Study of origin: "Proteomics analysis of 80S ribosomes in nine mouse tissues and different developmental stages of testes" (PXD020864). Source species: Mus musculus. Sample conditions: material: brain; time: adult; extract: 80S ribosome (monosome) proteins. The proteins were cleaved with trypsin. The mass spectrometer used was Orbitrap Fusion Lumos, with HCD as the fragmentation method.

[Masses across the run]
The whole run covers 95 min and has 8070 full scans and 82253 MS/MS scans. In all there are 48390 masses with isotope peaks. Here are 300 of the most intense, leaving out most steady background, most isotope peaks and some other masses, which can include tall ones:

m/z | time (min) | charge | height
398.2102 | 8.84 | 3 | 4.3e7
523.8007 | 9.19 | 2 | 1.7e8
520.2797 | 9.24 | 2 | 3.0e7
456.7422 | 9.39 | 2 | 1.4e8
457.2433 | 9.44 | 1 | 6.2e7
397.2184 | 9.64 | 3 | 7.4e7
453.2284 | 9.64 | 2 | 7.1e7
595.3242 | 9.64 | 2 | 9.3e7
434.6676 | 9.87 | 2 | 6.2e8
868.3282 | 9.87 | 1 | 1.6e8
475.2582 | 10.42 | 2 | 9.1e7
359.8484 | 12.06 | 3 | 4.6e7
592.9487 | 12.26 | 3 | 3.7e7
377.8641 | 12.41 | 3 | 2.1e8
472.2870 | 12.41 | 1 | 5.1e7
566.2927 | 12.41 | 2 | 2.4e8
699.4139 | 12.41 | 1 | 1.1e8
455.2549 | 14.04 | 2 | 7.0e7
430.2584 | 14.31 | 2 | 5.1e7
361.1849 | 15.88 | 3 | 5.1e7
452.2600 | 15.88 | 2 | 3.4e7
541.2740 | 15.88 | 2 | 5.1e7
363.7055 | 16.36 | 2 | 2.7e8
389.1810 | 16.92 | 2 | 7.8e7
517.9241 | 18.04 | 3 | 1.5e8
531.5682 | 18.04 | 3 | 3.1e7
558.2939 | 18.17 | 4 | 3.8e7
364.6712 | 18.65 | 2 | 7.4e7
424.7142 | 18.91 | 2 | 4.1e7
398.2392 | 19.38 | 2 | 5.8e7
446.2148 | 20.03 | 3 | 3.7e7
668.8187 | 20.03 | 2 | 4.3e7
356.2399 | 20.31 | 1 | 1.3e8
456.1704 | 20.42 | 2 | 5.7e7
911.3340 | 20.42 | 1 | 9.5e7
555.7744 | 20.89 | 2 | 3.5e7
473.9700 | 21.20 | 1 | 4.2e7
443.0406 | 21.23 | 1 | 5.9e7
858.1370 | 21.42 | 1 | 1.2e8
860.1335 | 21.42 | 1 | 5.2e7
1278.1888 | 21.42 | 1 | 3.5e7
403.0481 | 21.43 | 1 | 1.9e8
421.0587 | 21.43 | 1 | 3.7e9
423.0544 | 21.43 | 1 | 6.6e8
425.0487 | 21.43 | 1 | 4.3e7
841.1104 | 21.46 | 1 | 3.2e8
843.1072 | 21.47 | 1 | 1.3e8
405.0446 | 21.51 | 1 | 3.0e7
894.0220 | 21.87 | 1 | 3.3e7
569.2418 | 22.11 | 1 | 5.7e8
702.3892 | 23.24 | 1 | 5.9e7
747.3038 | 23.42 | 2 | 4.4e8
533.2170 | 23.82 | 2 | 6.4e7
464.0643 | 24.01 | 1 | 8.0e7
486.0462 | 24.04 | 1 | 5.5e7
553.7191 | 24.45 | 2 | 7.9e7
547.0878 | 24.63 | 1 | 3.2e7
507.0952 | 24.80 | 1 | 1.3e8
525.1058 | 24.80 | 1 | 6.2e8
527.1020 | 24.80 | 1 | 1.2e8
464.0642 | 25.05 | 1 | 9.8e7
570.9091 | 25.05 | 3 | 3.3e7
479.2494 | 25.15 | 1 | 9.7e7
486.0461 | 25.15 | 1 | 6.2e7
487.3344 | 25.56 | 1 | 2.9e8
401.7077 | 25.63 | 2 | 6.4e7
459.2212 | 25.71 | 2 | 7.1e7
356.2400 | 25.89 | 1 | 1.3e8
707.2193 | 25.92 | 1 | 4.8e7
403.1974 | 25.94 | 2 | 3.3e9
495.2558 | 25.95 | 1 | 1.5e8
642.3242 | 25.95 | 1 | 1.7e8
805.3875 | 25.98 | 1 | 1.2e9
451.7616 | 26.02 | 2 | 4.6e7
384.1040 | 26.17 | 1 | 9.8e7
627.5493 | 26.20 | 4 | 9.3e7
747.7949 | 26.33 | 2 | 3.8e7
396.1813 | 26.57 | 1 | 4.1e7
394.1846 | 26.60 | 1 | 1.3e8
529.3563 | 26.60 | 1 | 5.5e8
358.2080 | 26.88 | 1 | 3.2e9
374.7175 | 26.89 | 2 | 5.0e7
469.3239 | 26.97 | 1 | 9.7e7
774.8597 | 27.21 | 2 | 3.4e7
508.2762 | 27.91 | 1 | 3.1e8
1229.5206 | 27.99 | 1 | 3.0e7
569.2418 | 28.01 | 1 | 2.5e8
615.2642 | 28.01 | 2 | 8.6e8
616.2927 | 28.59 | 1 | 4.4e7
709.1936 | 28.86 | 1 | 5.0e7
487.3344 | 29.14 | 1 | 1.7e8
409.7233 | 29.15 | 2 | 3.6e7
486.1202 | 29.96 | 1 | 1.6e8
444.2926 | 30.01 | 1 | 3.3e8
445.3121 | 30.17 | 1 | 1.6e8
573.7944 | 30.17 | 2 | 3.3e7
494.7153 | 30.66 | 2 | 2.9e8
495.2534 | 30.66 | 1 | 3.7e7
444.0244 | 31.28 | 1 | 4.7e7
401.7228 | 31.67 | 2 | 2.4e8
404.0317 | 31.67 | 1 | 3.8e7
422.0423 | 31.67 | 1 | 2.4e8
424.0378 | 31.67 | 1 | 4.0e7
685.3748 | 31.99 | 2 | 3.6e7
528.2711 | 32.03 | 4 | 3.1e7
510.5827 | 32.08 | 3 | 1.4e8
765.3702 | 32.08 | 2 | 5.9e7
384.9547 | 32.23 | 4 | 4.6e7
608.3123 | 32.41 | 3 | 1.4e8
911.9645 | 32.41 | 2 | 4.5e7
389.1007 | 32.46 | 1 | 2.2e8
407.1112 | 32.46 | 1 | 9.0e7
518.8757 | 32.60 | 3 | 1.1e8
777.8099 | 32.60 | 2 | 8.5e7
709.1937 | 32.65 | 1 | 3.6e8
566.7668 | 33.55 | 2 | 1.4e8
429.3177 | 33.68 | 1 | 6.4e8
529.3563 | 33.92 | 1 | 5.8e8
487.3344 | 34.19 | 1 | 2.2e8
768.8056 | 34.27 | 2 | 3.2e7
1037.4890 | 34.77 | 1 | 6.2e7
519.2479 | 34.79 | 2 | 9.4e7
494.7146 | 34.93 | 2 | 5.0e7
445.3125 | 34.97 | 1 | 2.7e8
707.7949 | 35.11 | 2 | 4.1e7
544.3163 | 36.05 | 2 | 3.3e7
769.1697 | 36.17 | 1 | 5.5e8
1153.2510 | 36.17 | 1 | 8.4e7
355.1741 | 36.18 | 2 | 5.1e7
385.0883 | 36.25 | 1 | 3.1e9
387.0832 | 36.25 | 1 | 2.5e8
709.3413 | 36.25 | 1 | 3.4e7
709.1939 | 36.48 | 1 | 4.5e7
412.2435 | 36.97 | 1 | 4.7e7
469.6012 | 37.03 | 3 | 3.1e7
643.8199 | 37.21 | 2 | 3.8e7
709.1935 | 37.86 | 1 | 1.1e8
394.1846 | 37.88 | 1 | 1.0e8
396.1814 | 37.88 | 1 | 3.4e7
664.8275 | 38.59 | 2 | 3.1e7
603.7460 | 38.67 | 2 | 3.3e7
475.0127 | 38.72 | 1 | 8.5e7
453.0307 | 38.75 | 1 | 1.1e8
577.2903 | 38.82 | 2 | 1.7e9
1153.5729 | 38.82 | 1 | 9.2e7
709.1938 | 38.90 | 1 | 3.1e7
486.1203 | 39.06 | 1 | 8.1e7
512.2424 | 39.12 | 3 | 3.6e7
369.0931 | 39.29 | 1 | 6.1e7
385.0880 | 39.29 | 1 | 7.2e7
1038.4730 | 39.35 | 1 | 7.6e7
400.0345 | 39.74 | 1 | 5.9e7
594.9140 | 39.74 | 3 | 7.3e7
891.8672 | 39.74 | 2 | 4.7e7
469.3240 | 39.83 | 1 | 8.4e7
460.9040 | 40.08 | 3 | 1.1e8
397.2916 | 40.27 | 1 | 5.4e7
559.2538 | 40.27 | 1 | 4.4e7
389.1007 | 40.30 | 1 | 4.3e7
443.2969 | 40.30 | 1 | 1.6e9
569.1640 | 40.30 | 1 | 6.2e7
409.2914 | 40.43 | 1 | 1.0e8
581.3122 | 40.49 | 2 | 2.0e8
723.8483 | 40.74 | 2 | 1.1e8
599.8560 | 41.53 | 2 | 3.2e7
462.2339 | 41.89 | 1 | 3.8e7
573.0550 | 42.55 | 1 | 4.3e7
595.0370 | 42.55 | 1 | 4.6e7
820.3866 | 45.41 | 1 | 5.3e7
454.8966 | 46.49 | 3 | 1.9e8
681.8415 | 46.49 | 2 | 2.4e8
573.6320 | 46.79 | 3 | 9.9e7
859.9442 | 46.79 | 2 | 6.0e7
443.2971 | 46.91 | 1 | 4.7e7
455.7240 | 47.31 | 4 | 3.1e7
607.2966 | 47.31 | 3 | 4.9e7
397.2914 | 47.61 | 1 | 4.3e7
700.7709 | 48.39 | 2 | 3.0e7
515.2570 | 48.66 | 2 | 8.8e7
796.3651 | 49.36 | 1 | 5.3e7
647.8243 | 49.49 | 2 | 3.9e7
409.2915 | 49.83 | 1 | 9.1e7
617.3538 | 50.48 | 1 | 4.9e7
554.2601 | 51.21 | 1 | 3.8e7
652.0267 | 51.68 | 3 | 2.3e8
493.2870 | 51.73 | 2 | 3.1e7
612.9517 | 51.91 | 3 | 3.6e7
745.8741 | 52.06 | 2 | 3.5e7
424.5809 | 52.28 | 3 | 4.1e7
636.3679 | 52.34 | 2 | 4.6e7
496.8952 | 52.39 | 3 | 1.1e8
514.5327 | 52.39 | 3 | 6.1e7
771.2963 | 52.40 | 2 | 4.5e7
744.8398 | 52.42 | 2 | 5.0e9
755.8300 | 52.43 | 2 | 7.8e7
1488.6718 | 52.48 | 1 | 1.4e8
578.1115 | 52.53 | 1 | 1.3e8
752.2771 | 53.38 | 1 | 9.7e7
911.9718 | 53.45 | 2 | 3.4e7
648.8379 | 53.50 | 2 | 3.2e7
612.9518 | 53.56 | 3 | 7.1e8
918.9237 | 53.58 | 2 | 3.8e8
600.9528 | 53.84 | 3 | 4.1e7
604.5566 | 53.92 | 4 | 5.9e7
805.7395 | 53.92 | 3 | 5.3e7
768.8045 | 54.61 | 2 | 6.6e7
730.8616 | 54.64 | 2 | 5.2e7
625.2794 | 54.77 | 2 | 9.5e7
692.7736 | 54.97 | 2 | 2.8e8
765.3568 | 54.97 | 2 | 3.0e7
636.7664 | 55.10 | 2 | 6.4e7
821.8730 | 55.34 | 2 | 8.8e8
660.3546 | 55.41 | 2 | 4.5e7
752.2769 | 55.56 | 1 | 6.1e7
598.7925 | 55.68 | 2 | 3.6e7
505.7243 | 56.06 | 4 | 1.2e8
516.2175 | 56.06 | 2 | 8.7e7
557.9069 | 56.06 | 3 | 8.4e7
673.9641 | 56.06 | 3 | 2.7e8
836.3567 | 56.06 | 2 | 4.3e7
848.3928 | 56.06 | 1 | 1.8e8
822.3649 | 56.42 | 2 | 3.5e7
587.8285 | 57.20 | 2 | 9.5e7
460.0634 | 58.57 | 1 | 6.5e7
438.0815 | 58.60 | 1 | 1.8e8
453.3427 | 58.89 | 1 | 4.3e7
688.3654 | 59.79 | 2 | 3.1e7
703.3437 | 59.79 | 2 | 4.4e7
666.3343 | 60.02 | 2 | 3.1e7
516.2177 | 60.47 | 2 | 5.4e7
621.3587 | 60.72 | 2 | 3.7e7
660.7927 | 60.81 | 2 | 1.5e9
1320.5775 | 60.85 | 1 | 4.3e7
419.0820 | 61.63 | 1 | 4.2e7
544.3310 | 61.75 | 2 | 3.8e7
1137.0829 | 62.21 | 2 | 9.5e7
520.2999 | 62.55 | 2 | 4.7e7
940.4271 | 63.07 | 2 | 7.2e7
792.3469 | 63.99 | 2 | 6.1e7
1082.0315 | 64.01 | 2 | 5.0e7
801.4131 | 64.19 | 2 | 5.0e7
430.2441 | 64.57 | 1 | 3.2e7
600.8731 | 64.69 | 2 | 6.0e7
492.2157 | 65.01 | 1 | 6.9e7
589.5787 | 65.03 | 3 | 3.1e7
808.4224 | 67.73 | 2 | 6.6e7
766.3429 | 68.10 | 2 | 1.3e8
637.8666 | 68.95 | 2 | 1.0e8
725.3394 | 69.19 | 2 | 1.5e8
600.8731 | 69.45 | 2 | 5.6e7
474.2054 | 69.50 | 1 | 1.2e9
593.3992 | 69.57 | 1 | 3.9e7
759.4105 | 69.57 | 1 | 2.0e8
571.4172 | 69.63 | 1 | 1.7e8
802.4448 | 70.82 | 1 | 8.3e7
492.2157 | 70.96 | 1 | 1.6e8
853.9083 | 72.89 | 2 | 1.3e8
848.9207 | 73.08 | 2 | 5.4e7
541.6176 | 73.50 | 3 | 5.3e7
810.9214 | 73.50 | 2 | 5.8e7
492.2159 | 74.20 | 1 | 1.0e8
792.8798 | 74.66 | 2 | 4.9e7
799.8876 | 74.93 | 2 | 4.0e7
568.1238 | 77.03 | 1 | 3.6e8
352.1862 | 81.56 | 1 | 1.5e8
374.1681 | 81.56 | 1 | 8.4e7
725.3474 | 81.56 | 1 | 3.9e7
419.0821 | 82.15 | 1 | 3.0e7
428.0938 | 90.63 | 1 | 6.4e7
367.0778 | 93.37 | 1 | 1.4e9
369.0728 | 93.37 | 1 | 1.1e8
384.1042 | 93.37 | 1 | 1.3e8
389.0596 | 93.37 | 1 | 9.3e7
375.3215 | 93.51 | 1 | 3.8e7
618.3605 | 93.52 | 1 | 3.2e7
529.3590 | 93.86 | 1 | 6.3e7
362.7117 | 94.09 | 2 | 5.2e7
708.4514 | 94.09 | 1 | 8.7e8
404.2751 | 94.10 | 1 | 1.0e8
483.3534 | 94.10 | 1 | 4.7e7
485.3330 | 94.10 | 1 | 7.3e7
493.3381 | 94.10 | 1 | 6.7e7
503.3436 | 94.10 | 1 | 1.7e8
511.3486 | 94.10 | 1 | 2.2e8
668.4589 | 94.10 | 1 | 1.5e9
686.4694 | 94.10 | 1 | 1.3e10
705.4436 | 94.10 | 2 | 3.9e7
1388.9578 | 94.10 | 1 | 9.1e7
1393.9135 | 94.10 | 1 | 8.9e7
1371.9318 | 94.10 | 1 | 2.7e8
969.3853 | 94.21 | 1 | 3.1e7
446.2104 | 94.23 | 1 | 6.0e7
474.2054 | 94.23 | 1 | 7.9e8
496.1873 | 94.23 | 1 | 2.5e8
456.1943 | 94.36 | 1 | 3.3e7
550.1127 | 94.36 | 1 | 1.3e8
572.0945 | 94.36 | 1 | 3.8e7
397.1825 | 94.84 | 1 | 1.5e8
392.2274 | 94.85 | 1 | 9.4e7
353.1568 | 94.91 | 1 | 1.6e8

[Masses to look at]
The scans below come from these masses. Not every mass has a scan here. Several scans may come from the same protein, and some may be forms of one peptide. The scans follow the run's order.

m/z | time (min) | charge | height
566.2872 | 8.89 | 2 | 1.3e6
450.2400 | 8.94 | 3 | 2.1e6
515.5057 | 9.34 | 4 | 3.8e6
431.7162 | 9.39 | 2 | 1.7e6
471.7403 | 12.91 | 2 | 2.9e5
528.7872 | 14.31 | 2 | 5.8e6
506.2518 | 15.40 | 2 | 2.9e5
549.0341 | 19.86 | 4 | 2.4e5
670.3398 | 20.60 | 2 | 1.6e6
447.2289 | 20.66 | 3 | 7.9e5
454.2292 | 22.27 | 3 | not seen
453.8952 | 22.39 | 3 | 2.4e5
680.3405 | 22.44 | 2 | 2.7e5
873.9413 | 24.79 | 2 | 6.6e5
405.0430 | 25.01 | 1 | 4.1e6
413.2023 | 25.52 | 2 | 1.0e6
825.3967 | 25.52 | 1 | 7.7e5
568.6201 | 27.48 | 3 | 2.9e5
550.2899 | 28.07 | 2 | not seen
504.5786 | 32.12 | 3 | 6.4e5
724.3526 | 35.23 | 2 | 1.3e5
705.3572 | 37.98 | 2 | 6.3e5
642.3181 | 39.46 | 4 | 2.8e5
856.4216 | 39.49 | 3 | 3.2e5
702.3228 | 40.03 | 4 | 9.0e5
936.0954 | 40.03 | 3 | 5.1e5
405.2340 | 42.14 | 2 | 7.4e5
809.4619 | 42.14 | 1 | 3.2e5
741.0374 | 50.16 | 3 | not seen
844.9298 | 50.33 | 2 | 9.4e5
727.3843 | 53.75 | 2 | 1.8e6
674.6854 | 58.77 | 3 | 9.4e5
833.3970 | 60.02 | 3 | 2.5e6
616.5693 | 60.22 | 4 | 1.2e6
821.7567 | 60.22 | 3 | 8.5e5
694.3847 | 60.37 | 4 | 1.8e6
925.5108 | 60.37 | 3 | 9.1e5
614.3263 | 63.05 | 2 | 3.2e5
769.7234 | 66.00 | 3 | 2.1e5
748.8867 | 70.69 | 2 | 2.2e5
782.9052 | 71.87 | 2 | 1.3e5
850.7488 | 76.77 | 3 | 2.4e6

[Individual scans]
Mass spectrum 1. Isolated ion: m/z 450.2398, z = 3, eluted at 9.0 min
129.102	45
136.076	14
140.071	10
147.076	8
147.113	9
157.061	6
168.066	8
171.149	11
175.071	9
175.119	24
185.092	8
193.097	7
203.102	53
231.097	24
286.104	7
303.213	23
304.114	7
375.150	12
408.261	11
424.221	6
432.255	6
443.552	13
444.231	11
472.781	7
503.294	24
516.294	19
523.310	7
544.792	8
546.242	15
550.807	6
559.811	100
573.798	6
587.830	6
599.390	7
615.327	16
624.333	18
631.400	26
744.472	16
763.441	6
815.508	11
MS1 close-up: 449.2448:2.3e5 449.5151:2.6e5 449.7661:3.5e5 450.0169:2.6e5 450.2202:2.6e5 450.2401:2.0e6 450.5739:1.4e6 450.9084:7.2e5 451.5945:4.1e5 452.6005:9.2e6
Proposed sequence: TESSEALKAEKR (almost certain)
Protein: Microtubule-associated protein 1A (Map1a, Q9QYR6)
Peak labels: {"147.076": "internal-SS-CO", "157.061": "internal-SS-H2O", "175.071": "internal-SS", "175.119": "y1", "203.102": "a2", "231.097": "b2", "286.104": "internal-ESS-H2O", "303.213": "y2", "304.114": "internal-ESS", "375.150": "internal-SSEA", "408.261": "y7++", "432.255": "y3", "472.781": "y8++", "503.294": "y4", "516.294": "y9++", "550.807": "y10-H2O++", "559.811": "y10++", "615.327": "y11-H2O++", "624.333": "y11++", "744.472": "y6", "815.508": "y7"}

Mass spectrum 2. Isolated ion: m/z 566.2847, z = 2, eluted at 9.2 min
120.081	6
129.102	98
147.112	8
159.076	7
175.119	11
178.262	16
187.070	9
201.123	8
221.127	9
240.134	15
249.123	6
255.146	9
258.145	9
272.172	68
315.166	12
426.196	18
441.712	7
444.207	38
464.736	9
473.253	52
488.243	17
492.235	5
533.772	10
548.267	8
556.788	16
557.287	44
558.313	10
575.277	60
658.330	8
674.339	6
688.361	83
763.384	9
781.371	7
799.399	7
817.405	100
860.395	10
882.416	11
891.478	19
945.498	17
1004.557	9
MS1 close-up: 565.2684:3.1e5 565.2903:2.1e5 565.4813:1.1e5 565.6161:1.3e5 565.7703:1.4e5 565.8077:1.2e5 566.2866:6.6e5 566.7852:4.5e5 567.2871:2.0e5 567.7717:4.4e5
Proposed sequence: GEKELSSEPR (almost certain)
Protein: Microtubule-associated protein 1A (Map1a, Q9QYR6)
Peak labels: {"159.076": "a2", "175.119": "y1", "187.070": "b2", "201.123": "internal-LS", "240.134": "internal-EK-H2O", "255.146": "y2-NH3", "258.145": "internal-EK", "272.172": "y2", "315.166": "b3", "426.196": "b4-H2O", "444.207": "b4", "464.736": "y8-NH3++", "473.253": "y8++", "488.243": "y4", "557.287": "b5", "575.277": "y5", "688.361": "y6", "799.399": "y7-H2O", "817.405": "y7", "860.395": "b8", "945.498": "y8"}

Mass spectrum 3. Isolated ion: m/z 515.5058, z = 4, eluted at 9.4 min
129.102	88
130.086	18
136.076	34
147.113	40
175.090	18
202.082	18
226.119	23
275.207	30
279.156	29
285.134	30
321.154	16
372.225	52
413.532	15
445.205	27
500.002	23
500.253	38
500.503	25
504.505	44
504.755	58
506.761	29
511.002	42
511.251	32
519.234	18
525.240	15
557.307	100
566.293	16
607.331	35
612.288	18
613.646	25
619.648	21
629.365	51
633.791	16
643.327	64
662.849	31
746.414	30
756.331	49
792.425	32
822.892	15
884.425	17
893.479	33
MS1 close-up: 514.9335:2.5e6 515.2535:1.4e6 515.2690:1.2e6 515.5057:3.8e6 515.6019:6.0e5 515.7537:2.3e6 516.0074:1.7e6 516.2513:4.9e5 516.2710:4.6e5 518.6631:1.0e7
Proposed sequence: GSGKDSHTRTTHYGSLPQK via the M+2 peak (highly likely)
Protein: Myelin basic protein (Mbp, P04370)
Peak labels: {"129.102": "y1-H2O", "130.086": "y1-NH3", "136.076": "imm(Y)", "147.113": "y1", "202.082": "b3", "372.225": "y3", "445.205": "b5", "506.761": "y9-H2O++", "566.293": "y10++", "629.365": "y6", "792.425": "y7"}

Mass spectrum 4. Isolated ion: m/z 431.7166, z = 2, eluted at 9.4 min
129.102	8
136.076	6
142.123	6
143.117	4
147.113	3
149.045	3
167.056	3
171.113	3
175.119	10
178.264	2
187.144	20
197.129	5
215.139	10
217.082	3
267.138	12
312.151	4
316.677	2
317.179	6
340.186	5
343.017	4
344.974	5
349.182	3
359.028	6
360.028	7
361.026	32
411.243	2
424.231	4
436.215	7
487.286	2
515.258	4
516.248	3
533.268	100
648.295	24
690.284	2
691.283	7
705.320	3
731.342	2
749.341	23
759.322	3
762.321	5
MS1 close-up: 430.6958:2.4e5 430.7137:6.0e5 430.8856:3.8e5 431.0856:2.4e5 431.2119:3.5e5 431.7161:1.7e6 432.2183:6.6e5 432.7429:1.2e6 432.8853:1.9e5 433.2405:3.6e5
Proposed sequence: ITDPSSSR (almost certain)
Protein: Lymphocyte antigen 6H (Ly6h, Q9WUC3)
Peak labels: {"175.119": "y1", "187.144": "a2", "197.129": "b2-H2O", "215.139": "b2", "217.082": "internal-TD", "267.138": "y5++", "349.182": "y3", "436.215": "y4", "515.258": "y5-H2O", "533.268": "y5", "648.295": "y6", "749.341": "y7"}

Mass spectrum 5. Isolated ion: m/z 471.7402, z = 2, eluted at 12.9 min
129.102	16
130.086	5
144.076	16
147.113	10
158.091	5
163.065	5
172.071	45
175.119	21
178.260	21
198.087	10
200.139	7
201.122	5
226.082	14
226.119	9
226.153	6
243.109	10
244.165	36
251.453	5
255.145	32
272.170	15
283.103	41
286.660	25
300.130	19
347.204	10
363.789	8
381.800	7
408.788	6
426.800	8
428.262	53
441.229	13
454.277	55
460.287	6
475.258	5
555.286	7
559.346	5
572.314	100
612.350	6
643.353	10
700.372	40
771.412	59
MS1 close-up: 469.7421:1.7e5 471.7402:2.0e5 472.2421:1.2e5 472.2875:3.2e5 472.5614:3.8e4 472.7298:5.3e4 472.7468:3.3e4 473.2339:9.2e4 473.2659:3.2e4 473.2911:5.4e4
Proposed sequence: [Carbamyl]-QAGAPQATR (highly likely)
Protein: Synapsin-1 (Syn1, O88935)
Peak labels: {"144.076": "a1", "158.091": "y1-NH3", "172.071": "b1", "175.119": "y1", "226.082": "b2-NH3", "226.119": "internal-PQ", "243.109": "b2", "283.103": "b3-NH3", "286.660": "y5++", "300.130": "b3", "347.204": "y3", "475.258": "y4", "555.286": "y5-NH3", "572.314": "y5", "643.353": "y6", "700.372": "y7", "771.412": "y8"}

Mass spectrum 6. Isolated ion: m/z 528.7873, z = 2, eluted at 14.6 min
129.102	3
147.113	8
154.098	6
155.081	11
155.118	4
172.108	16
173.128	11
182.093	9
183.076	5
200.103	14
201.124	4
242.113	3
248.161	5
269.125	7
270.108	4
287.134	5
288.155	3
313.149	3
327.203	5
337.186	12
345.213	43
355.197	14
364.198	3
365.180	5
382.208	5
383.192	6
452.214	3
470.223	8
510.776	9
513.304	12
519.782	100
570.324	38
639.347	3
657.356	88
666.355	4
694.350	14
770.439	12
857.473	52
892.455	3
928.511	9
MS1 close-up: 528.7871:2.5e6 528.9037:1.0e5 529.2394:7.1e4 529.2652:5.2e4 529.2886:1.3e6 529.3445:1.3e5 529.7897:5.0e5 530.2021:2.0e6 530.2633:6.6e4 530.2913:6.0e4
Proposed sequence: QASISGPAPTK (almost certain)
Protein: Synapsin-1 (Syn1, O88935)
Peak labels: {"129.102": "y1-H2O", "147.113": "y1", "155.081": "internal-GP", "172.108": "a2", "173.128": "internal-SI-CO", "182.093": "b2-H2O", "183.076": "b2-NH3", "200.103": "b2", "201.124": "internal-SI", "242.113": "internal-SGP", "248.161": "y2", "269.125": "b3-H2O", "270.108": "b3-NH3", "287.134": "b3", "288.155": "internal-SIS", "313.149": "internal-SGPA", "327.203": "y3-H2O", "345.213": "y3", "355.197": "internal-ISGP", "382.208": "b4-H2O", "383.192": "b4-NH3", "470.223": "b5-NH3", "513.304": "y5", "519.782": "precursor-H2O++", "570.324": "y6", "639.347": "y7-H2O", "657.356": "y7", "694.350": "b8-H2O", "770.439": "y8", "857.473": "y9", "892.455": "b10-H2O", "928.511": "y10"}

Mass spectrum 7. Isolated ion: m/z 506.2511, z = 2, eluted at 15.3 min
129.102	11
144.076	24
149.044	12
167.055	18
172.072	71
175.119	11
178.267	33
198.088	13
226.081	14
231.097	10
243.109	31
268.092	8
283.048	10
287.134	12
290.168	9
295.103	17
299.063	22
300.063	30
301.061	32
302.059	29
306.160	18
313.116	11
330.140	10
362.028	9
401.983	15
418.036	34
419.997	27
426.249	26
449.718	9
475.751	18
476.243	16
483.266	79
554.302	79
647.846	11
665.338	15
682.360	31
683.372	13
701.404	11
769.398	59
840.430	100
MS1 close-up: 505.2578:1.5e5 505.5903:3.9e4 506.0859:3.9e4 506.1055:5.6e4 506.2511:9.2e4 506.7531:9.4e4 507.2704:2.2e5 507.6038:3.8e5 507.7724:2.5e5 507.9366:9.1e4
Proposed sequence: [Carbamyl]-QASQAGPGPR (highly likely)
Protein: Synapsin-1 (Syn1, O88935)
Peak labels: {"144.076": "a1", "172.072": "b1", "175.119": "y1", "226.081": "b2-NH3", "243.109": "b2", "287.134": "internal-ASQ", "313.116": "b3-NH3", "330.140": "b3", "426.249": "y4", "483.266": "y5", "554.302": "y6", "665.338": "y7-NH3", "682.360": "y7", "769.398": "y8", "840.430": "y9"}

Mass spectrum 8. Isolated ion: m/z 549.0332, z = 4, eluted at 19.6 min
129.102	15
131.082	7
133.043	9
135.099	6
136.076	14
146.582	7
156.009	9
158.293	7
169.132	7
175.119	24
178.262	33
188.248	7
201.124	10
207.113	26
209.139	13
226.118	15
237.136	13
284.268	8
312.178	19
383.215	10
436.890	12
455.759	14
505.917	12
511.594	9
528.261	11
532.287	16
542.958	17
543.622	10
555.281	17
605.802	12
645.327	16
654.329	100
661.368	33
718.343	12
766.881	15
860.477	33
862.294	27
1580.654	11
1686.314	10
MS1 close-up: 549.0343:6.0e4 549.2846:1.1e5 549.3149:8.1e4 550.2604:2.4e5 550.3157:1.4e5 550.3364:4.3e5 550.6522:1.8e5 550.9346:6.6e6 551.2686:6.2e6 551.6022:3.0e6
Proposed sequence: APEHIIPQPTQTDRAPEHR (highly likely)
Protein: Microtubule-associated protein 1A (Map1a, Q9QYR6)
Peak labels: {"175.119": "y1", "226.118": "internal-PQ", "312.178": "y2", "383.215": "y6++", "511.594": "y13+++", "555.281": "y9++", "605.802": "y10++", "645.327": "y11-H2O++", "654.329": "y11++", "661.368": "b6", "718.343": "y12++", "766.881": "y13++"}

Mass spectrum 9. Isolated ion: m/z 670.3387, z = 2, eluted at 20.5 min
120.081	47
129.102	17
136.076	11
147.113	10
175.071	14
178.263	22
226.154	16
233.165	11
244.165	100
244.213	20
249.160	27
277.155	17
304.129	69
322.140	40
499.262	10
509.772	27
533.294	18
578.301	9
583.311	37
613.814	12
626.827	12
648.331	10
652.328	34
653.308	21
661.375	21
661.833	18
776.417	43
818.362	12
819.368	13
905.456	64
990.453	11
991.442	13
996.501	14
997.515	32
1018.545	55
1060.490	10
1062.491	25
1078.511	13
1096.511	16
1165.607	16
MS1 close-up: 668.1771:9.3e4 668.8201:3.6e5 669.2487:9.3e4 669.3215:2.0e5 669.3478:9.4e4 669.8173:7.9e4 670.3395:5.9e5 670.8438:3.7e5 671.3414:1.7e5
Proposed sequence: SSFLEDKSTTPK (almost certain)
Protein: Microtubule-associated protein 1A (Map1a, Q9QYR6)
Peak labels: {"120.081": "imm(F)", "129.102": "y1-H2O", "147.113": "y1", "175.071": "b2", "226.154": "y2-H2O", "244.165": "y2", "304.129": "b3-H2O", "322.140": "b3", "509.772": "y9++", "533.294": "y5", "583.311": "y10++", "626.827": "y11++", "661.833": "precursor-NH3++", "776.417": "y7", "905.456": "y8", "1018.545": "y9", "1078.511": "b10-H2O", "1096.511": "b10", "1165.607": "y10"}

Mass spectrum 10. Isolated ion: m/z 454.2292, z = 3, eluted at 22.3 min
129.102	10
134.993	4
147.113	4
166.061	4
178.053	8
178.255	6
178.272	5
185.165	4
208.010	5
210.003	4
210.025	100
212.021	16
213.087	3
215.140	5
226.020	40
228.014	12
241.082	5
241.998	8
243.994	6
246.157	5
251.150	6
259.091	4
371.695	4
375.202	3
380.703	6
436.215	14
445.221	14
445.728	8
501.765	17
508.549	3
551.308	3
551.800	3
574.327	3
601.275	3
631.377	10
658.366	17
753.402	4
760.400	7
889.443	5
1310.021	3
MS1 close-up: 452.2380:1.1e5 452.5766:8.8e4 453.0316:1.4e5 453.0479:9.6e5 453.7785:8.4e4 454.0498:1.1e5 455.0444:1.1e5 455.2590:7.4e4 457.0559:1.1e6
Proposed sequence: EEVLEEGAKEAR via the M+1 peak (almost certain)
Protein: Microtubule-associated protein 1A (Map1a, Q9QYR6)
Peak labels: {"241.082": "b2-H2O", "246.157": "y2", "259.091": "b2", "371.695": "y7-H2O++", "375.202": "y3", "380.703": "y7++", "436.215": "y8-H2O++", "445.221": "y8++", "501.765": "y9++", "551.308": "y10++", "574.327": "y5", "760.400": "y7", "889.443": "y8"}

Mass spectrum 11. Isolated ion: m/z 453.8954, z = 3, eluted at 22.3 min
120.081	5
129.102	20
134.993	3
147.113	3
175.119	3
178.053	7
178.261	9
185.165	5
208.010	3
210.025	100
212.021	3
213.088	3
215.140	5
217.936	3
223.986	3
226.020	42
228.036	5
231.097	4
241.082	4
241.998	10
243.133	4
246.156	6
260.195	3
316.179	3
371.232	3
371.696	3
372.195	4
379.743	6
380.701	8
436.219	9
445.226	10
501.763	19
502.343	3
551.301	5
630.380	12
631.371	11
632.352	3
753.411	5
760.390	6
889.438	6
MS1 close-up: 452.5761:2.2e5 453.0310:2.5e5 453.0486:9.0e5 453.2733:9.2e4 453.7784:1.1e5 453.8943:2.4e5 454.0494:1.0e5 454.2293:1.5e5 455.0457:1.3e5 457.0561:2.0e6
Proposed sequence: EEVLEEGAKEAR (almost certain)
Protein: Microtubule-associated protein 1A (Map1a, Q9QYR6)
Peak labels: {"175.119": "y1", "231.097": "a2", "241.082": "b2-H2O", "246.156": "y2", "316.179": "y6++", "371.696": "y7-H2O++", "380.701": "y7++", "436.219": "y8-H2O++", "445.226": "y8++", "501.763": "y9++", "551.301": "y10++", "760.390": "y7", "889.438": "y8"}

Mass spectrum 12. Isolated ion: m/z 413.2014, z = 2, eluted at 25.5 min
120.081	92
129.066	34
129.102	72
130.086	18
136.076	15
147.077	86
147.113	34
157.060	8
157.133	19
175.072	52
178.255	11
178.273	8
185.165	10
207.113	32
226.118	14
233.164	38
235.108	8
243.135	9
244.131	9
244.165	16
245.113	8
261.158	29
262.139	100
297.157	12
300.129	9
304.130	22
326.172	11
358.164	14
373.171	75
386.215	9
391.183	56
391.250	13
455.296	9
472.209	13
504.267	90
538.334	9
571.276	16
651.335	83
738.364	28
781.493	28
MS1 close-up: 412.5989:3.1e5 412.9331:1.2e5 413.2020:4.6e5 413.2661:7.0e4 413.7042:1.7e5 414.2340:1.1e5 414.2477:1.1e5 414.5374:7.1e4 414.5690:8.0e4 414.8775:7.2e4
Compared with scan 9, the neutral mass is about 514.27 Da lighter. Shared peaks include scan 9's b2 and y1. Moved by the same mass, divided by the ion's charge: that scan's y7 to 262.139 (y2 here), y8 to 391.183 (y3 here), y9 to 504.267 (y4 here), y10 to 651.335 (y5 here), y10++ to 326.172 (y5++ here).
Proposed sequence: SSFLEDK (almost certain)
Protein: Microtubule-associated protein 1A (Map1a, Q9QYR6)
Peak labels: {"120.081": "imm(F)", "129.102": "y1-H2O", "130.086": "y1-NH3", "147.077": "a2", "147.113": "y1", "157.060": "b2-H2O", "175.072": "b2", "207.113": "internal-SF-CO", "233.164": "internal-FL-CO", "235.108": "internal-SF", "243.135": "internal-LE", "244.131": "y2-H2O", "245.113": "y2-NH3", "261.158": "internal-FL", "262.139": "y2", "304.130": "b3-H2O", "326.172": "y5++", "373.171": "y3-H2O", "391.183": "y3", "504.267": "y4", "651.335": "y5", "738.364": "y6"}

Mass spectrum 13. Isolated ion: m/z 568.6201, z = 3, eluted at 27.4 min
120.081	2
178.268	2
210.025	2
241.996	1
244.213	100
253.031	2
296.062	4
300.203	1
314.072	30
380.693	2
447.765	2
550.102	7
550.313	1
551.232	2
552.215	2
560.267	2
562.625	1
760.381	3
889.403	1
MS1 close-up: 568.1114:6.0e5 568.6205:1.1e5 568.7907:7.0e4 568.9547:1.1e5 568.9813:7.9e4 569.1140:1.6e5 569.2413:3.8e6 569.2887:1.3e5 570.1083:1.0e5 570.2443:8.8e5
Proposed sequence: EKEVVPDFPEDKGSK (about even)
Protein: Microtubule-associated protein 1A (Map1a, Q9QYR6), if the peptide is right
Peak labels: {"120.081": "imm(F)", "380.693": "y7++", "560.267": "y10++", "562.625": "precursor-H2O+++", "760.381": "y7"}

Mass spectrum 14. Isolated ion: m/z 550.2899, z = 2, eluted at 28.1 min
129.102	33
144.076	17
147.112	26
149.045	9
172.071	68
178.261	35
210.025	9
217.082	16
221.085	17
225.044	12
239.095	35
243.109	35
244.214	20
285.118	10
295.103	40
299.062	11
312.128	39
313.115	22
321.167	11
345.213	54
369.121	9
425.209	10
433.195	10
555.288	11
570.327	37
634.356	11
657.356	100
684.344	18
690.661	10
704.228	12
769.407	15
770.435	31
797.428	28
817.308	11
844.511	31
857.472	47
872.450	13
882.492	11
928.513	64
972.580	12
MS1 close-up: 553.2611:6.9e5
Compared with scan 6, the neutral mass is about 43.01 Da heavier. Shared peaks include that scan's y1, y3, y6, y7, y8, y9 and y10. Moved by the same mass: scan 6's b2 to 243.109.
Proposed sequence: [Carbamyl]-QASISGPAPTK (highly likely)
Protein: Synapsin-1 (Syn1, O88935)
Peak labels: {"129.102": "y1-H2O", "144.076": "a1", "147.112": "y1", "172.071": "b1", "243.109": "b2", "312.128": "b3-H2O", "313.115": "b3-NH3", "345.213": "y3", "570.327": "y6", "657.356": "y7", "770.435": "y8", "857.472": "y9", "928.513": "y10"}

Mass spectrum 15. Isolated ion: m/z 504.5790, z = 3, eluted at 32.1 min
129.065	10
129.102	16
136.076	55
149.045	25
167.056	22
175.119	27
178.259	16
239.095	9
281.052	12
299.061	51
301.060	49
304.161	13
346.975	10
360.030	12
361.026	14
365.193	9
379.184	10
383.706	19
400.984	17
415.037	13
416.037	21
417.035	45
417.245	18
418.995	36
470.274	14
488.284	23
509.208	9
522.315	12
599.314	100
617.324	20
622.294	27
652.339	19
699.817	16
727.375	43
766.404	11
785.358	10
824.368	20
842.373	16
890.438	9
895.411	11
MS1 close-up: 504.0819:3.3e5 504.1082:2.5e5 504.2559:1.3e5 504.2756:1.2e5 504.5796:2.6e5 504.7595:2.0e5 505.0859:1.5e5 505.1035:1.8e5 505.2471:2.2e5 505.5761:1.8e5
Proposed sequence: IGGHGAEYGAE[Dehydrated]ALER (more likely than not)
Protein: Hemoglobin subunit alpha (Hba, P01942) (or a close relative), if the peptide is right
Peak labels: {"129.065": "internal-GA", "136.076": "imm(Y)", "175.119": "y1", "304.161": "y2", "365.193": "b4", "417.245": "y3", "470.274": "y4-H2O", "488.284": "y4", "599.314": "y5", "622.294": "b7", "652.339": "y6-H2O", "699.817": "y14++", "727.375": "y7", "785.358": "b8", "824.368": "b9-H2O", "842.373": "b9", "890.438": "y8", "895.411": "b10-H2O"}

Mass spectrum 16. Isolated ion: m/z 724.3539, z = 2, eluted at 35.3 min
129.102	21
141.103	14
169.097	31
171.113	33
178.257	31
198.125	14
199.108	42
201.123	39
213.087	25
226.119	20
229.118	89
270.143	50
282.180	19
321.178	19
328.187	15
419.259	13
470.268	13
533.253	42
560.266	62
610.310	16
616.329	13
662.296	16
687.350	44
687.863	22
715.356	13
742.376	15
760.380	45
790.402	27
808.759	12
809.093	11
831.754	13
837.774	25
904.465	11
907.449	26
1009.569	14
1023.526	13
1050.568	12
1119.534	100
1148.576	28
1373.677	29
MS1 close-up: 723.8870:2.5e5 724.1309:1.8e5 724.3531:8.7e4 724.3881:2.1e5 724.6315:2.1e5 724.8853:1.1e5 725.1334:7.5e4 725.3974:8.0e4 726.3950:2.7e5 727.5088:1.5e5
Proposed sequence: EVVPDFPEDKGSK via the M+1 peak (more likely than not)
Protein: Microtubule-associated protein 1A (Map1a, Q9QYR6), if the peptide is right
Peak labels: {"129.102": "y1-H2O", "201.123": "a2", "229.118": "b2", "328.187": "b3", "419.259": "y4", "560.266": "y10++", "715.356": "precursor-NH3++", "742.376": "y7-H2O", "760.380": "y7", "907.449": "y8", "1119.534": "y10"}

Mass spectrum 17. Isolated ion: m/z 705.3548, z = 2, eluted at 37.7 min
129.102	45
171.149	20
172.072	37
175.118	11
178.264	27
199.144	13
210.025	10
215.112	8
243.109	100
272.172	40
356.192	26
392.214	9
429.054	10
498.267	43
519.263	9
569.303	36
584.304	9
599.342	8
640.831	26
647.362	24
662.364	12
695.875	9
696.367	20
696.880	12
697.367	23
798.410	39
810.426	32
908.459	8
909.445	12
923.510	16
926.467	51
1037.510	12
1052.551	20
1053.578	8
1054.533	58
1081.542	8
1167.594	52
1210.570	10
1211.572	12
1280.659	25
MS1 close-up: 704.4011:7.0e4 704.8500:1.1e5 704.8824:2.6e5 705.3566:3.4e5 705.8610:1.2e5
Proposed sequence: [Carbamyl]-GAALQQTQAPEPR (highly likely)
Protein: Microtubule-associated protein 1A (Map1a, Q9QYR6)
Peak labels: {"172.072": "b2", "175.118": "y1", "215.112": "a3", "243.109": "b3", "272.172": "y2", "356.192": "b4", "498.267": "y4", "569.303": "y5", "584.304": "y10++", "697.367": "y6", "798.410": "y7", "908.459": "y8-H2O", "909.445": "y8-NH3", "926.467": "y8", "1054.533": "y9"}

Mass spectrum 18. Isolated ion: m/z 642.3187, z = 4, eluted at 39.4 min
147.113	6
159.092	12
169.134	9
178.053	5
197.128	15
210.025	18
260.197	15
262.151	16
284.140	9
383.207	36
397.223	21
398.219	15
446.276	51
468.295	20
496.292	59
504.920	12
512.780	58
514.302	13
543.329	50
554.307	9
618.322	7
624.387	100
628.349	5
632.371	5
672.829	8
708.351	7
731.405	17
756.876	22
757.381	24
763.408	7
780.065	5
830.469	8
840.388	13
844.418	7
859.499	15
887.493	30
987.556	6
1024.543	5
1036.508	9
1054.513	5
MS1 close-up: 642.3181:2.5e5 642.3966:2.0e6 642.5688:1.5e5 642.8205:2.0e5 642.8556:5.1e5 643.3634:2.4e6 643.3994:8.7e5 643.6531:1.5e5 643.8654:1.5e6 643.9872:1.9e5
Proposed sequence: ETSPTRGEPVPAWEGKSPEQEVR (about even)
Protein: Microtubule-associated protein 1A (Map1a, Q9QYR6), if the peptide is right
Peak labels: {"159.092": "imm(W)", "504.920": "y13+++", "672.829": "y11++", "708.351": "y12++", "756.876": "y13++", "757.381": "y6", "840.388": "b8-H2O", "844.418": "y7", "1036.508": "b10-H2O", "1054.513": "b10"}

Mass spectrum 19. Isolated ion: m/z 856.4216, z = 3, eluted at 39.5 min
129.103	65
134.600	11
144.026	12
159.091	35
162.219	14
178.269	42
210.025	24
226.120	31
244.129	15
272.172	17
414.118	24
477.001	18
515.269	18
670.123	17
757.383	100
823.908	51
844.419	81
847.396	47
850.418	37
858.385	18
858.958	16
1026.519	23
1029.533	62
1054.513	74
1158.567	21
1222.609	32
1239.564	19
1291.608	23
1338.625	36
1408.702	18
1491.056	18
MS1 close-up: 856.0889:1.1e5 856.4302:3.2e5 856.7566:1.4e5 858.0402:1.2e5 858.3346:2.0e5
Proposed sequence: ETSPTRGEPVPAWEGKSPEQEVR via the M+1 peak (highly likely)
Protein: Microtubule-associated protein 1A (Map1a, Q9QYR6)
Peak labels: {"159.091": "imm(W)", "515.269": "y9++", "757.383": "y6", "844.419": "y7", "850.418": "precursor-NH3+++", "858.385": "b8", "1026.519": "a10", "1029.533": "y9", "1054.513": "b10", "1158.567": "y10", "1222.609": "b12", "1408.702": "b13"}

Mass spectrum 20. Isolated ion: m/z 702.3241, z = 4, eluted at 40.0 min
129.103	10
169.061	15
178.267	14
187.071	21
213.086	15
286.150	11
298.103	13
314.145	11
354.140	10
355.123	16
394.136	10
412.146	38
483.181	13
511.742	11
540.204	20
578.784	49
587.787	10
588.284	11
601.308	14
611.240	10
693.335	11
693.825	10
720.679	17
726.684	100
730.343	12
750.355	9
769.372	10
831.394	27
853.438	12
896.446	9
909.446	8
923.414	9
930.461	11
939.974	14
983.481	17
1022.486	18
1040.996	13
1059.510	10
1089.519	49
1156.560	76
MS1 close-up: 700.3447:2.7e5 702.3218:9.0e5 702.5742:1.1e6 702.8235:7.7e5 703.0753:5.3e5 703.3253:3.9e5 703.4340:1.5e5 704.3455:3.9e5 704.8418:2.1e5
Proposed sequence: EGEGGAGAPDSSSFSSKVPEVTESHTTR (almost certain)
Protein: Microtubule-associated protein 1A (Map1a, Q9QYR6)
Peak labels: {"169.061": "b2-H2O", "187.071": "b2", "213.086": "internal-PD", "298.103": "b3-H2O", "354.140": "internal-ESH", "355.123": "b4-H2O", "412.146": "b5-H2O", "483.181": "b6-H2O", "540.204": "b7-H2O", "578.784": "y10++", "601.308": "y5", "611.240": "b8-H2O", "726.684": "y20+++", "730.343": "y6", "750.355": "y21+++", "769.372": "y22+++", "831.394": "y7", "896.446": "y16++", "930.461": "y8", "939.974": "y17++", "983.481": "y18++", "1040.996": "y19++", "1059.510": "y9", "1089.519": "y20++", "1156.560": "y10"}

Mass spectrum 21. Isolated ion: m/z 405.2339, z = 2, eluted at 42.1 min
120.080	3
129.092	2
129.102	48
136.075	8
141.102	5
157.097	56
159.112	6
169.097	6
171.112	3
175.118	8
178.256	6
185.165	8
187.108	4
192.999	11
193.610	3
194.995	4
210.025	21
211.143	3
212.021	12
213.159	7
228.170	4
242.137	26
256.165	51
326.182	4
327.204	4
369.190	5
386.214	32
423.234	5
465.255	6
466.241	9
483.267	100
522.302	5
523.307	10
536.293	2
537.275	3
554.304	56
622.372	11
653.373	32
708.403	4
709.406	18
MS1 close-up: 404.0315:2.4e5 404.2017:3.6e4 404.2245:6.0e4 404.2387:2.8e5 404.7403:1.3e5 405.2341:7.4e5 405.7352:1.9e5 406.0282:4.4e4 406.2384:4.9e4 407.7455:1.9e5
Proposed sequence: [Carbamyl]-IVAPPGGR (highly likely)
Protein: Dihydropyrimidinase-related protein 2 (Dpysl2, O08553) (or a close relative)
Peak labels: {"129.102": "a1", "141.102": "internal-AP-CO", "157.097": "b1", "169.097": "internal-AP", "171.112": "internal-VA", "175.118": "y1", "193.610": "y4++", "228.170": "a2", "242.137": "y5++", "256.165": "b2", "327.204": "b3", "369.190": "y4-NH3", "386.214": "y4", "466.241": "y5-NH3", "483.267": "y5", "537.275": "y6-NH3", "554.304": "y6", "653.373": "y7"}

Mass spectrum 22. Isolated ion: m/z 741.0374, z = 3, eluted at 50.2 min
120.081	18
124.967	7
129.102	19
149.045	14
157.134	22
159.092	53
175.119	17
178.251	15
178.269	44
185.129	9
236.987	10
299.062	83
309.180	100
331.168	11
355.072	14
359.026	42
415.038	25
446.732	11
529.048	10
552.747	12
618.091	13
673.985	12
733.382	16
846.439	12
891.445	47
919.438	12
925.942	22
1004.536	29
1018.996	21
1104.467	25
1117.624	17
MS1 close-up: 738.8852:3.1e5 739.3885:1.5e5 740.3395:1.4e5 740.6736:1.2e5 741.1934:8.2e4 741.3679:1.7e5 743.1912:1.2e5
Proposed sequence: ALWC[Carbamidomethyl]SDDKQILSADDKTVR (highly likely)
Protein: Serine-threonine kinase receptor-associated protein (Strap, Q9Z1Z2)
Peak labels: {"157.134": "a2", "159.092": "imm(W)", "175.119": "y1", "185.129": "b2", "552.747": "b9++", "733.382": "y6", "891.445": "y8", "925.942": "y16++", "1004.536": "y9", "1018.996": "y17++", "1104.467": "b9", "1117.624": "y10"}

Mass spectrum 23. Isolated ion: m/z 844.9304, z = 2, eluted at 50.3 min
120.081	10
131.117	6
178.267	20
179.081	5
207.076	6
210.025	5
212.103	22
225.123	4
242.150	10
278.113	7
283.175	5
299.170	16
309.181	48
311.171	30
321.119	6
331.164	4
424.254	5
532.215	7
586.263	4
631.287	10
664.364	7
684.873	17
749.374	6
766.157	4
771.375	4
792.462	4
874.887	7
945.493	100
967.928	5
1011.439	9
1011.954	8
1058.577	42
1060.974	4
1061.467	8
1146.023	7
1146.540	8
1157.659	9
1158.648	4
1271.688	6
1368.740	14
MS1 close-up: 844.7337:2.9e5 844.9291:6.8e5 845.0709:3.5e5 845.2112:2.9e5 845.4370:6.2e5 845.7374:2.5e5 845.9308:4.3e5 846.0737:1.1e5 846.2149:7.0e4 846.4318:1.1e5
Proposed sequence: [Carbamyl]-YNPNVLPVQC[Carbamidomethyl]TGKR (highly likely)
Protein: Sodium/potassium-transporting ATPase subunit beta-1 (Atp1b1, P14094)
Peak labels: {"179.081": "a1", "207.076": "b1", "212.103": "internal-NP", "311.171": "internal-PNV", "321.119": "b2", "424.254": "internal-PNVL", "532.215": "b4", "586.263": "internal-PVQC[Carbamidomethyl]T", "631.287": "b5", "684.873": "y12++", "749.374": "y6", "945.493": "y8", "1058.577": "y9", "1271.688": "y11", "1368.740": "y12"}

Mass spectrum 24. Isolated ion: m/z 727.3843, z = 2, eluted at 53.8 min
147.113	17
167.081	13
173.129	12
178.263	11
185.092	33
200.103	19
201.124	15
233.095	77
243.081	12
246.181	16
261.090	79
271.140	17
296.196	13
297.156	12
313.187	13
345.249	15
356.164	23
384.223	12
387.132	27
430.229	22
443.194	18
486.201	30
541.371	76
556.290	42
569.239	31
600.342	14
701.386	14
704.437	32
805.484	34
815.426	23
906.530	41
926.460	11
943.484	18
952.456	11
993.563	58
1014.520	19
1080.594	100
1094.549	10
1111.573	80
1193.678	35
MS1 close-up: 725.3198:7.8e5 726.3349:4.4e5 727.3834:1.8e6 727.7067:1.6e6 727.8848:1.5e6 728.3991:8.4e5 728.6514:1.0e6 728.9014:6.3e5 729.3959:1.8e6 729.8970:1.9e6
Proposed sequence: EMLSSTTYPVVVK (almost certain)
Protein: Synapsin-1 (Syn1, O88935)
Peak labels: {"147.113": "y1", "173.129": "internal-LS-CO", "201.124": "internal-LS", "233.095": "a2", "243.081": "b2-H2O", "246.181": "y2", "261.090": "b2", "296.196": "internal-PVV", "345.249": "y3", "356.164": "b3-H2O", "443.194": "b4-H2O", "541.371": "y5", "704.437": "y6", "805.484": "y7", "906.530": "y8", "993.563": "y9", "1080.594": "y10", "1193.678": "y11"}

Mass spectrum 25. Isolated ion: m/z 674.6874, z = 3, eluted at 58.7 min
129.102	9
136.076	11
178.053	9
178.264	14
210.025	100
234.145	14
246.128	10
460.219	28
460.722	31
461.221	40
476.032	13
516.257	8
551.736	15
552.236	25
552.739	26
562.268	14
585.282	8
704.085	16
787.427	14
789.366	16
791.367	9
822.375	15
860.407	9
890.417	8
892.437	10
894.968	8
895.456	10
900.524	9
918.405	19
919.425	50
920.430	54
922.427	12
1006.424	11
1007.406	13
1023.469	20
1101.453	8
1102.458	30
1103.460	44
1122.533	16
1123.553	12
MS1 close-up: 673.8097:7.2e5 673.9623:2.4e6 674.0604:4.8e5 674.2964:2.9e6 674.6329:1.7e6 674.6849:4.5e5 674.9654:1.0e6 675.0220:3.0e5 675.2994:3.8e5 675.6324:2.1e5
Proposed sequence: MGVGRLDMYVLNPVKDSK (highly likely)
Protein: Microtubule-associated protein 1A (Map1a, Q9QYR6)
Peak labels: {"129.102": "y1-H2O", "136.076": "imm(Y)", "234.145": "y2", "787.427": "y7", "860.407": "b8", "894.968": "b16++", "900.524": "y8", "1023.469": "b9", "1122.533": "b10"}

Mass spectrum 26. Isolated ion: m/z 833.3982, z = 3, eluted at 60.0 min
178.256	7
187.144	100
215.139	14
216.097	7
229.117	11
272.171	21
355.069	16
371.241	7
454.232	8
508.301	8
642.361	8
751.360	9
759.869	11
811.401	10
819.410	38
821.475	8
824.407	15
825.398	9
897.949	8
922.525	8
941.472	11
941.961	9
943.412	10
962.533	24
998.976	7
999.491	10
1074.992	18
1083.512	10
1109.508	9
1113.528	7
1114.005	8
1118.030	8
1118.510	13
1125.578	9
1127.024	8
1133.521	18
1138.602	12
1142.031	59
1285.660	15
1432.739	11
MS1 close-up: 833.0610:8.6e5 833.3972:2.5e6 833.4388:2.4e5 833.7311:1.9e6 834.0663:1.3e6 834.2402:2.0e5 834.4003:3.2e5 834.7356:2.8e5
Proposed sequence: QGGASQSDKTPEELFHPLGADSQV (about even)
Protein: Solute carrier family 2, facilitated glucose transporter member 1 (Slc2a1, P17809), if the peptide is right
Peak labels: {"229.117": "y2-NH3", "811.401": "y15-H2O++", "941.961": "y17++", "943.412": "b10-NH3", "1074.992": "b21-NH3++", "1083.512": "b21++", "1118.030": "b22-H2O++", "1118.510": "b22-NH3++", "1127.024": "b22++"}

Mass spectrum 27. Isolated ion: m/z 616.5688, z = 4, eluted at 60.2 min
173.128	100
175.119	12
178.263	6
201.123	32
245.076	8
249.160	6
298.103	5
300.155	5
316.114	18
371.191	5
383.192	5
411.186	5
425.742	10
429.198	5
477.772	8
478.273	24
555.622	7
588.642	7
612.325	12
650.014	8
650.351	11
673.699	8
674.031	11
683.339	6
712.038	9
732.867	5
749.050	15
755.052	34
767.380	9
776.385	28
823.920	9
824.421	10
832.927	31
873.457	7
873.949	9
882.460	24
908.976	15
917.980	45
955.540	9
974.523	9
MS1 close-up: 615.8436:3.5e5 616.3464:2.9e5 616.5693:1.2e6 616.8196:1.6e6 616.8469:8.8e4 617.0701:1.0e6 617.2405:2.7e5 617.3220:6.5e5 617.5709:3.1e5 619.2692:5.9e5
Proposed sequence: TVEDAIAVLSVAEEADRHPERR (almost certain)
Protein: Coiled-coil domain-containing protein 124 (Ccdc124, Q9D8X2)
Peak labels: {"173.128": "a2", "175.119": "y1", "201.123": "b2", "245.076": "internal-ED", "298.103": "internal-EDA-H2O", "300.155": "internal-DAI", "316.114": "internal-EDA", "371.191": "internal-DAIA", "425.742": "y6++", "429.198": "internal-EDAI", "555.622": "y14+++", "588.642": "y15+++", "612.325": "y16+++", "650.014": "y17+++", "650.351": "y17+++ isotope", "673.699": "y18+++", "674.031": "y18+++ isotope", "683.339": "y11++", "712.038": "y19+++", "732.867": "y12++", "755.052": "y20+++", "767.380": "y13-H2O++", "776.385": "y13++", "823.920": "y14-H2O++", "824.421": "y14-NH3++", "832.927": "y14++", "873.457": "y15-H2O++", "873.949": "y15-NH3++", "882.460": "y15++", "908.976": "y16-H2O++", "917.980": "y16++", "974.523": "y17++"}

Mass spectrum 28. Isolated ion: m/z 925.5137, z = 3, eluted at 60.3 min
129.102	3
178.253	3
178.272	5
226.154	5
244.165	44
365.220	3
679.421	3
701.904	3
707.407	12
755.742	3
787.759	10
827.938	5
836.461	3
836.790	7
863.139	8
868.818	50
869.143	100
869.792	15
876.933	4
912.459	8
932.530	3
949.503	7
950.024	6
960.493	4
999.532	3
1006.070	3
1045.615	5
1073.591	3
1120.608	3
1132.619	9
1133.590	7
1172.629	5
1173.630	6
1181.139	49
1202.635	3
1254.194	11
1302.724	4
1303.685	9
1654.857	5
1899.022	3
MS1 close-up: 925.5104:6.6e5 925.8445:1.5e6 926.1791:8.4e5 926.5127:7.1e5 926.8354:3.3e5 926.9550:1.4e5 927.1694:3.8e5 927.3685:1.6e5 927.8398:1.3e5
Proposed sequence: VAPPGLTQIPQIQKTEISFRPNDPK (highly likely)
Protein: Sodium/potassium-transporting ATPase subunit beta-1 (Atp1b1, P14094)
Peak labels: {"129.102": "y1-H2O", "226.154": "y2-H2O", "244.165": "y2", "365.220": "b4", "827.938": "y14-H2O++", "836.461": "y22+++", "836.790": "y22+++ isotope", "868.818": "y23+++", "949.503": "y16++", "960.493": "y8", "1006.070": "y17++", "1073.591": "y9", "1120.608": "y19++", "1202.635": "y10", "1254.194": "y22++", "1302.724": "y23++", "1303.685": "y11"}

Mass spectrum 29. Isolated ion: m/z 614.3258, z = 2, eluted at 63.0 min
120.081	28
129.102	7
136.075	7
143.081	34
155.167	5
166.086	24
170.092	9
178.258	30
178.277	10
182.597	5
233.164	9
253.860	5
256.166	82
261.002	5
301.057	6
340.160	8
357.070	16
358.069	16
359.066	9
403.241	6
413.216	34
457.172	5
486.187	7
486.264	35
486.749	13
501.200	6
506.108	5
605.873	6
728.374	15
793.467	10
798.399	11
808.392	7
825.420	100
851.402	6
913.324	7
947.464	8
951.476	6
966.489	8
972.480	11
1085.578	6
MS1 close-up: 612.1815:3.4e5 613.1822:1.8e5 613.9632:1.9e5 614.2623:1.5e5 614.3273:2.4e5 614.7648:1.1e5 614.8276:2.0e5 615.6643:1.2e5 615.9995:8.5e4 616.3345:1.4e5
Proposed sequence: [Carbamyl]-VLFPGNAPQNK (highly likely)
Protein: Microtubule-associated protein 1A (Map1a, Q9QYR6)
Peak labels: {"120.081": "imm(F)", "129.102": "y1-H2O", "143.081": "b1", "256.166": "b2", "340.160": "internal-PQN", "403.241": "b3", "413.216": "y8++", "486.264": "y4", "486.749": "y9++", "728.374": "y7", "808.392": "y8-NH3", "825.420": "y8", "972.480": "y9", "1085.578": "y10"}

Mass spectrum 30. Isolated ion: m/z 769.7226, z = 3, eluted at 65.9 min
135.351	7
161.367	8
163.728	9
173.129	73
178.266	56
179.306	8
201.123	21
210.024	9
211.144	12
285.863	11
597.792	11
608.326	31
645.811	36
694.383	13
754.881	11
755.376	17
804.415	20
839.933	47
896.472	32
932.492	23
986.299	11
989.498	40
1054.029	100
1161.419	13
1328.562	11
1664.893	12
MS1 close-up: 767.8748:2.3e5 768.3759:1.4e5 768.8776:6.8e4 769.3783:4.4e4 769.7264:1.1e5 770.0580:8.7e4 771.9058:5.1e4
Relative to scan 27, this peptide measures about 156.10 Da lighter. The peaks in common include that scan's b2. Moved by the same mass, divided by the ion's charge: scan 27's y14++ to 754.881 (y13++ here), y15++ to 804.415 (y14++ here), y16++ to 839.933 (y15++ here), y17++ to 896.472 (y16++ here).
Proposed sequence: TVEDAIAVLSVAEEADRHPER (highly likely)
Protein: Coiled-coil domain-containing protein 124 (Ccdc124, Q9D8X2)
Peak labels: {"173.129": "a2", "201.123": "b2", "645.811": "y11-H2O++", "694.383": "y5", "754.881": "y13++", "755.376": "y13++ isotope", "804.415": "y14++", "839.933": "y15++", "896.472": "y16++", "989.498": "y18++", "1054.029": "y19++"}

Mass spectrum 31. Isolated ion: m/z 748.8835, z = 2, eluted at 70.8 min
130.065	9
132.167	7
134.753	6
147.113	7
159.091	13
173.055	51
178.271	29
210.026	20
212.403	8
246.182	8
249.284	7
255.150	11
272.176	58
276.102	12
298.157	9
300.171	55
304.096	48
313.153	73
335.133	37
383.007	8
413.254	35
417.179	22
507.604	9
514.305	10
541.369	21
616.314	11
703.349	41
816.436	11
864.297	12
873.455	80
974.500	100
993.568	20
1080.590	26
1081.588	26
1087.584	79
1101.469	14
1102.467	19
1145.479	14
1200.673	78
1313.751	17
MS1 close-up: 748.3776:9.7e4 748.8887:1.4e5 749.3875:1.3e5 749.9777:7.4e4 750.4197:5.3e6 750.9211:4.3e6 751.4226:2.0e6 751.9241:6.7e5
Relative to scan 24, this peptide measures about 43.00 Da heavier. Shared peaks include that scan's y1, y2, y5, y9 and y10. Shifted by that mass: that scan's b2 to 304.096.
Proposed sequence: [Carbamyl]-EMLSSTTYPVVVK (highly likely)
Protein: Synapsin-1 (Syn1, O88935)
Peak labels: {"147.113": "y1", "173.055": "b1", "246.182": "y2", "276.102": "a2", "304.096": "b2", "417.179": "b3", "541.369": "y5", "993.568": "y9", "1080.590": "y10", "1081.588": "y10 isotope"}

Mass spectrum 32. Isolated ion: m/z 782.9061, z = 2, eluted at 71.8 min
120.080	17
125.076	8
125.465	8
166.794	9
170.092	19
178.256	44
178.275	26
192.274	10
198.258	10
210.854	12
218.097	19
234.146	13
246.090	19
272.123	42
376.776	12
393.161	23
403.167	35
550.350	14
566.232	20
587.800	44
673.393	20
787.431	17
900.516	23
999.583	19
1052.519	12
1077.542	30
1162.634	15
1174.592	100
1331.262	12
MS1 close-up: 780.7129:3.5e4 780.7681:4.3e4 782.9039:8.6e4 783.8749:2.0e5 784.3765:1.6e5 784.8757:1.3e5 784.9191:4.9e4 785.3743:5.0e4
Relative to scan 25, this peptide measures about 457.24 Da lighter. The peaks in common include scan 25's y2, y7 and y8. Moved by the same mass: that scan's b8 to 403.167 (b3 here), b9 to 566.232 (b4 here).
Proposed sequence: [Carbamyl]-LDMYVLNPVKDSK (highly likely)
Protein: Microtubule-associated protein 1A (Map1a, Q9QYR6)
Peak labels: {"234.146": "y2", "272.123": "b2", "403.167": "b3", "566.232": "b4", "673.393": "y6", "787.431": "y7", "900.516": "y8", "999.583": "y9", "1162.634": "y10"}

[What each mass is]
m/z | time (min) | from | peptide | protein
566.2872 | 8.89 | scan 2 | GEKELSSEPR | Map1a
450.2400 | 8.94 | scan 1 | TESSEALKAEKR | Map1a
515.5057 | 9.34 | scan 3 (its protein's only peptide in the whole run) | GSGKDSHTRTTHYGSLPQK via the M+2 peak | Mbp (rests on one peptide)
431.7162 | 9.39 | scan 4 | ITDPSSSR | Ly6h
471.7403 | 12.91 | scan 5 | [Carbamyl]-QAGAPQATR | Syn1
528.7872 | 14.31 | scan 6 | QASISGPAPTK | Syn1
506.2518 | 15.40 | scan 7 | [Carbamyl]-QASQAGPGPR | Syn1
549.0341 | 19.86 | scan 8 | APEHIIPQPTQTDRAPEHR | Map1a
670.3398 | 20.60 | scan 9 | SSFLEDKSTTPK | Map1a
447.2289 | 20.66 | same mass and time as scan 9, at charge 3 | SSFLEDKSTTPK | Map1a
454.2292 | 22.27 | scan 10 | EEVLEEGAKEAR via the M+1 peak | Map1a
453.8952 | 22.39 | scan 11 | EEVLEEGAKEAR | Map1a
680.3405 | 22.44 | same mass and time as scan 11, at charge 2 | EEVLEEGAKEAR | Map1a
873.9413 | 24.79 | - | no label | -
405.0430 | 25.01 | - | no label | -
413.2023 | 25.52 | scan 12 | SSFLEDK | Map1a
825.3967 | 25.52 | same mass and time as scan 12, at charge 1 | SSFLEDK | Map1a
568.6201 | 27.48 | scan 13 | EKEVVPDFPEDKGSK (uncertain) | Map1a, if the peptide is right
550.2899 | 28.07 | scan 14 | [Carbamyl]-QASISGPAPTK | Syn1
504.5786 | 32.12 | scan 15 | IGGHGAEYGAE[Dehydrated]ALER (uncertain) | Hba (or a close relative), if the peptide is right
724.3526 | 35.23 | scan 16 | EVVPDFPEDKGSK via the M+1 peak (uncertain) | Map1a, if the peptide is right
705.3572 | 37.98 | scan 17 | [Carbamyl]-GAALQQTQAPEPR | Map1a
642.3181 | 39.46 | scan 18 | ETSPTRGEPVPAWEGKSPEQEVR (uncertain) | Map1a, if the peptide is right
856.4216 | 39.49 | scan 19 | ETSPTRGEPVPAWEGKSPEQEVR via the M+1 peak | Map1a
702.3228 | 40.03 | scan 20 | EGEGGAGAPDSSSFSSKVPEVTESHTTR | Map1a
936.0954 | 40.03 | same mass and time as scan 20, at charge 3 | EGEGGAGAPDSSSFSSKVPEVTESHTTR | Map1a
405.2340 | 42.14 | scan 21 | [Carbamyl]-IVAPPGGR | Dpysl2 (or a close relative)
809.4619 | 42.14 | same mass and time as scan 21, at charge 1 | [Carbamyl]-IVAPPGGR | Dpysl2 (or a close relative)
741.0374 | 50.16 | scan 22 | ALWC[Carbamidomethyl]SDDKQILSADDKTVR | Strap
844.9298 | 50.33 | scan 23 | [Carbamyl]-YNPNVLPVQC[Carbamidomethyl]TGKR | Atp1b1
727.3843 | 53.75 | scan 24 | EMLSSTTYPVVVK | Syn1
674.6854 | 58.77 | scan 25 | MGVGRLDMYVLNPVKDSK | Map1a
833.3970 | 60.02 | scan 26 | QGGASQSDKTPEELFHPLGADSQV (uncertain) | Slc2a1, if the peptide is right
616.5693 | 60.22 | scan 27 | TVEDAIAVLSVAEEADRHPERR | Ccdc124
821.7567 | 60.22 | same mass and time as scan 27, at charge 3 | TVEDAIAVLSVAEEADRHPERR | Ccdc124
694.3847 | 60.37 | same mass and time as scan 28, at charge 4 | VAPPGLTQIPQIQKTEISFRPNDPK | Atp1b1
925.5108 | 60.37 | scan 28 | VAPPGLTQIPQIQKTEISFRPNDPK | Atp1b1
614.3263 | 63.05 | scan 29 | [Carbamyl]-VLFPGNAPQNK | Map1a
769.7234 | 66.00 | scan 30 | TVEDAIAVLSVAEEADRHPER | Ccdc124
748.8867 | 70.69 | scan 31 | [Carbamyl]-EMLSSTTYPVVVK | Syn1
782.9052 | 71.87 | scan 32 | [Carbamyl]-LDMYVLNPVKDSK | Map1a
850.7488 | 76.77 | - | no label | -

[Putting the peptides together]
- Scans 1, 2, 8, 9, 10, 11, 12, 17, 19, 20, 25, 29 and 32: 12 peptides of Microtubule-associated protein 1A (Map1a, Q9QYR6). These scans cover residues 193-210, 265-275, 338-349, 382-393, 494-503, 1438-1450, 1486-1504, 1561-1572, 1632-1654 and 1888-1915 of its 2776 residues. Scans 13, 16 and 18 may belong here too.
- Scans 5, 6, 7, 14, 24 and 31: 4 peptides of Synapsin-1 (Syn1, O88935). These scans cover residues 257-269, 557-576 and 603-612 of its 706 residues.
- Scans 23 and 28: 2 peptides of Sodium/potassium-transporting ATPase subunit beta-1 (Atp1b1, P14094). These scans cover residues 72-96 and 205-218 of its 304 residues.
- Scans 27 and 30: 2 peptides of Coiled-coil domain-containing protein 124 (Ccdc124, Q9D8X2). These scans cover residues 141-162 of its 217 residues.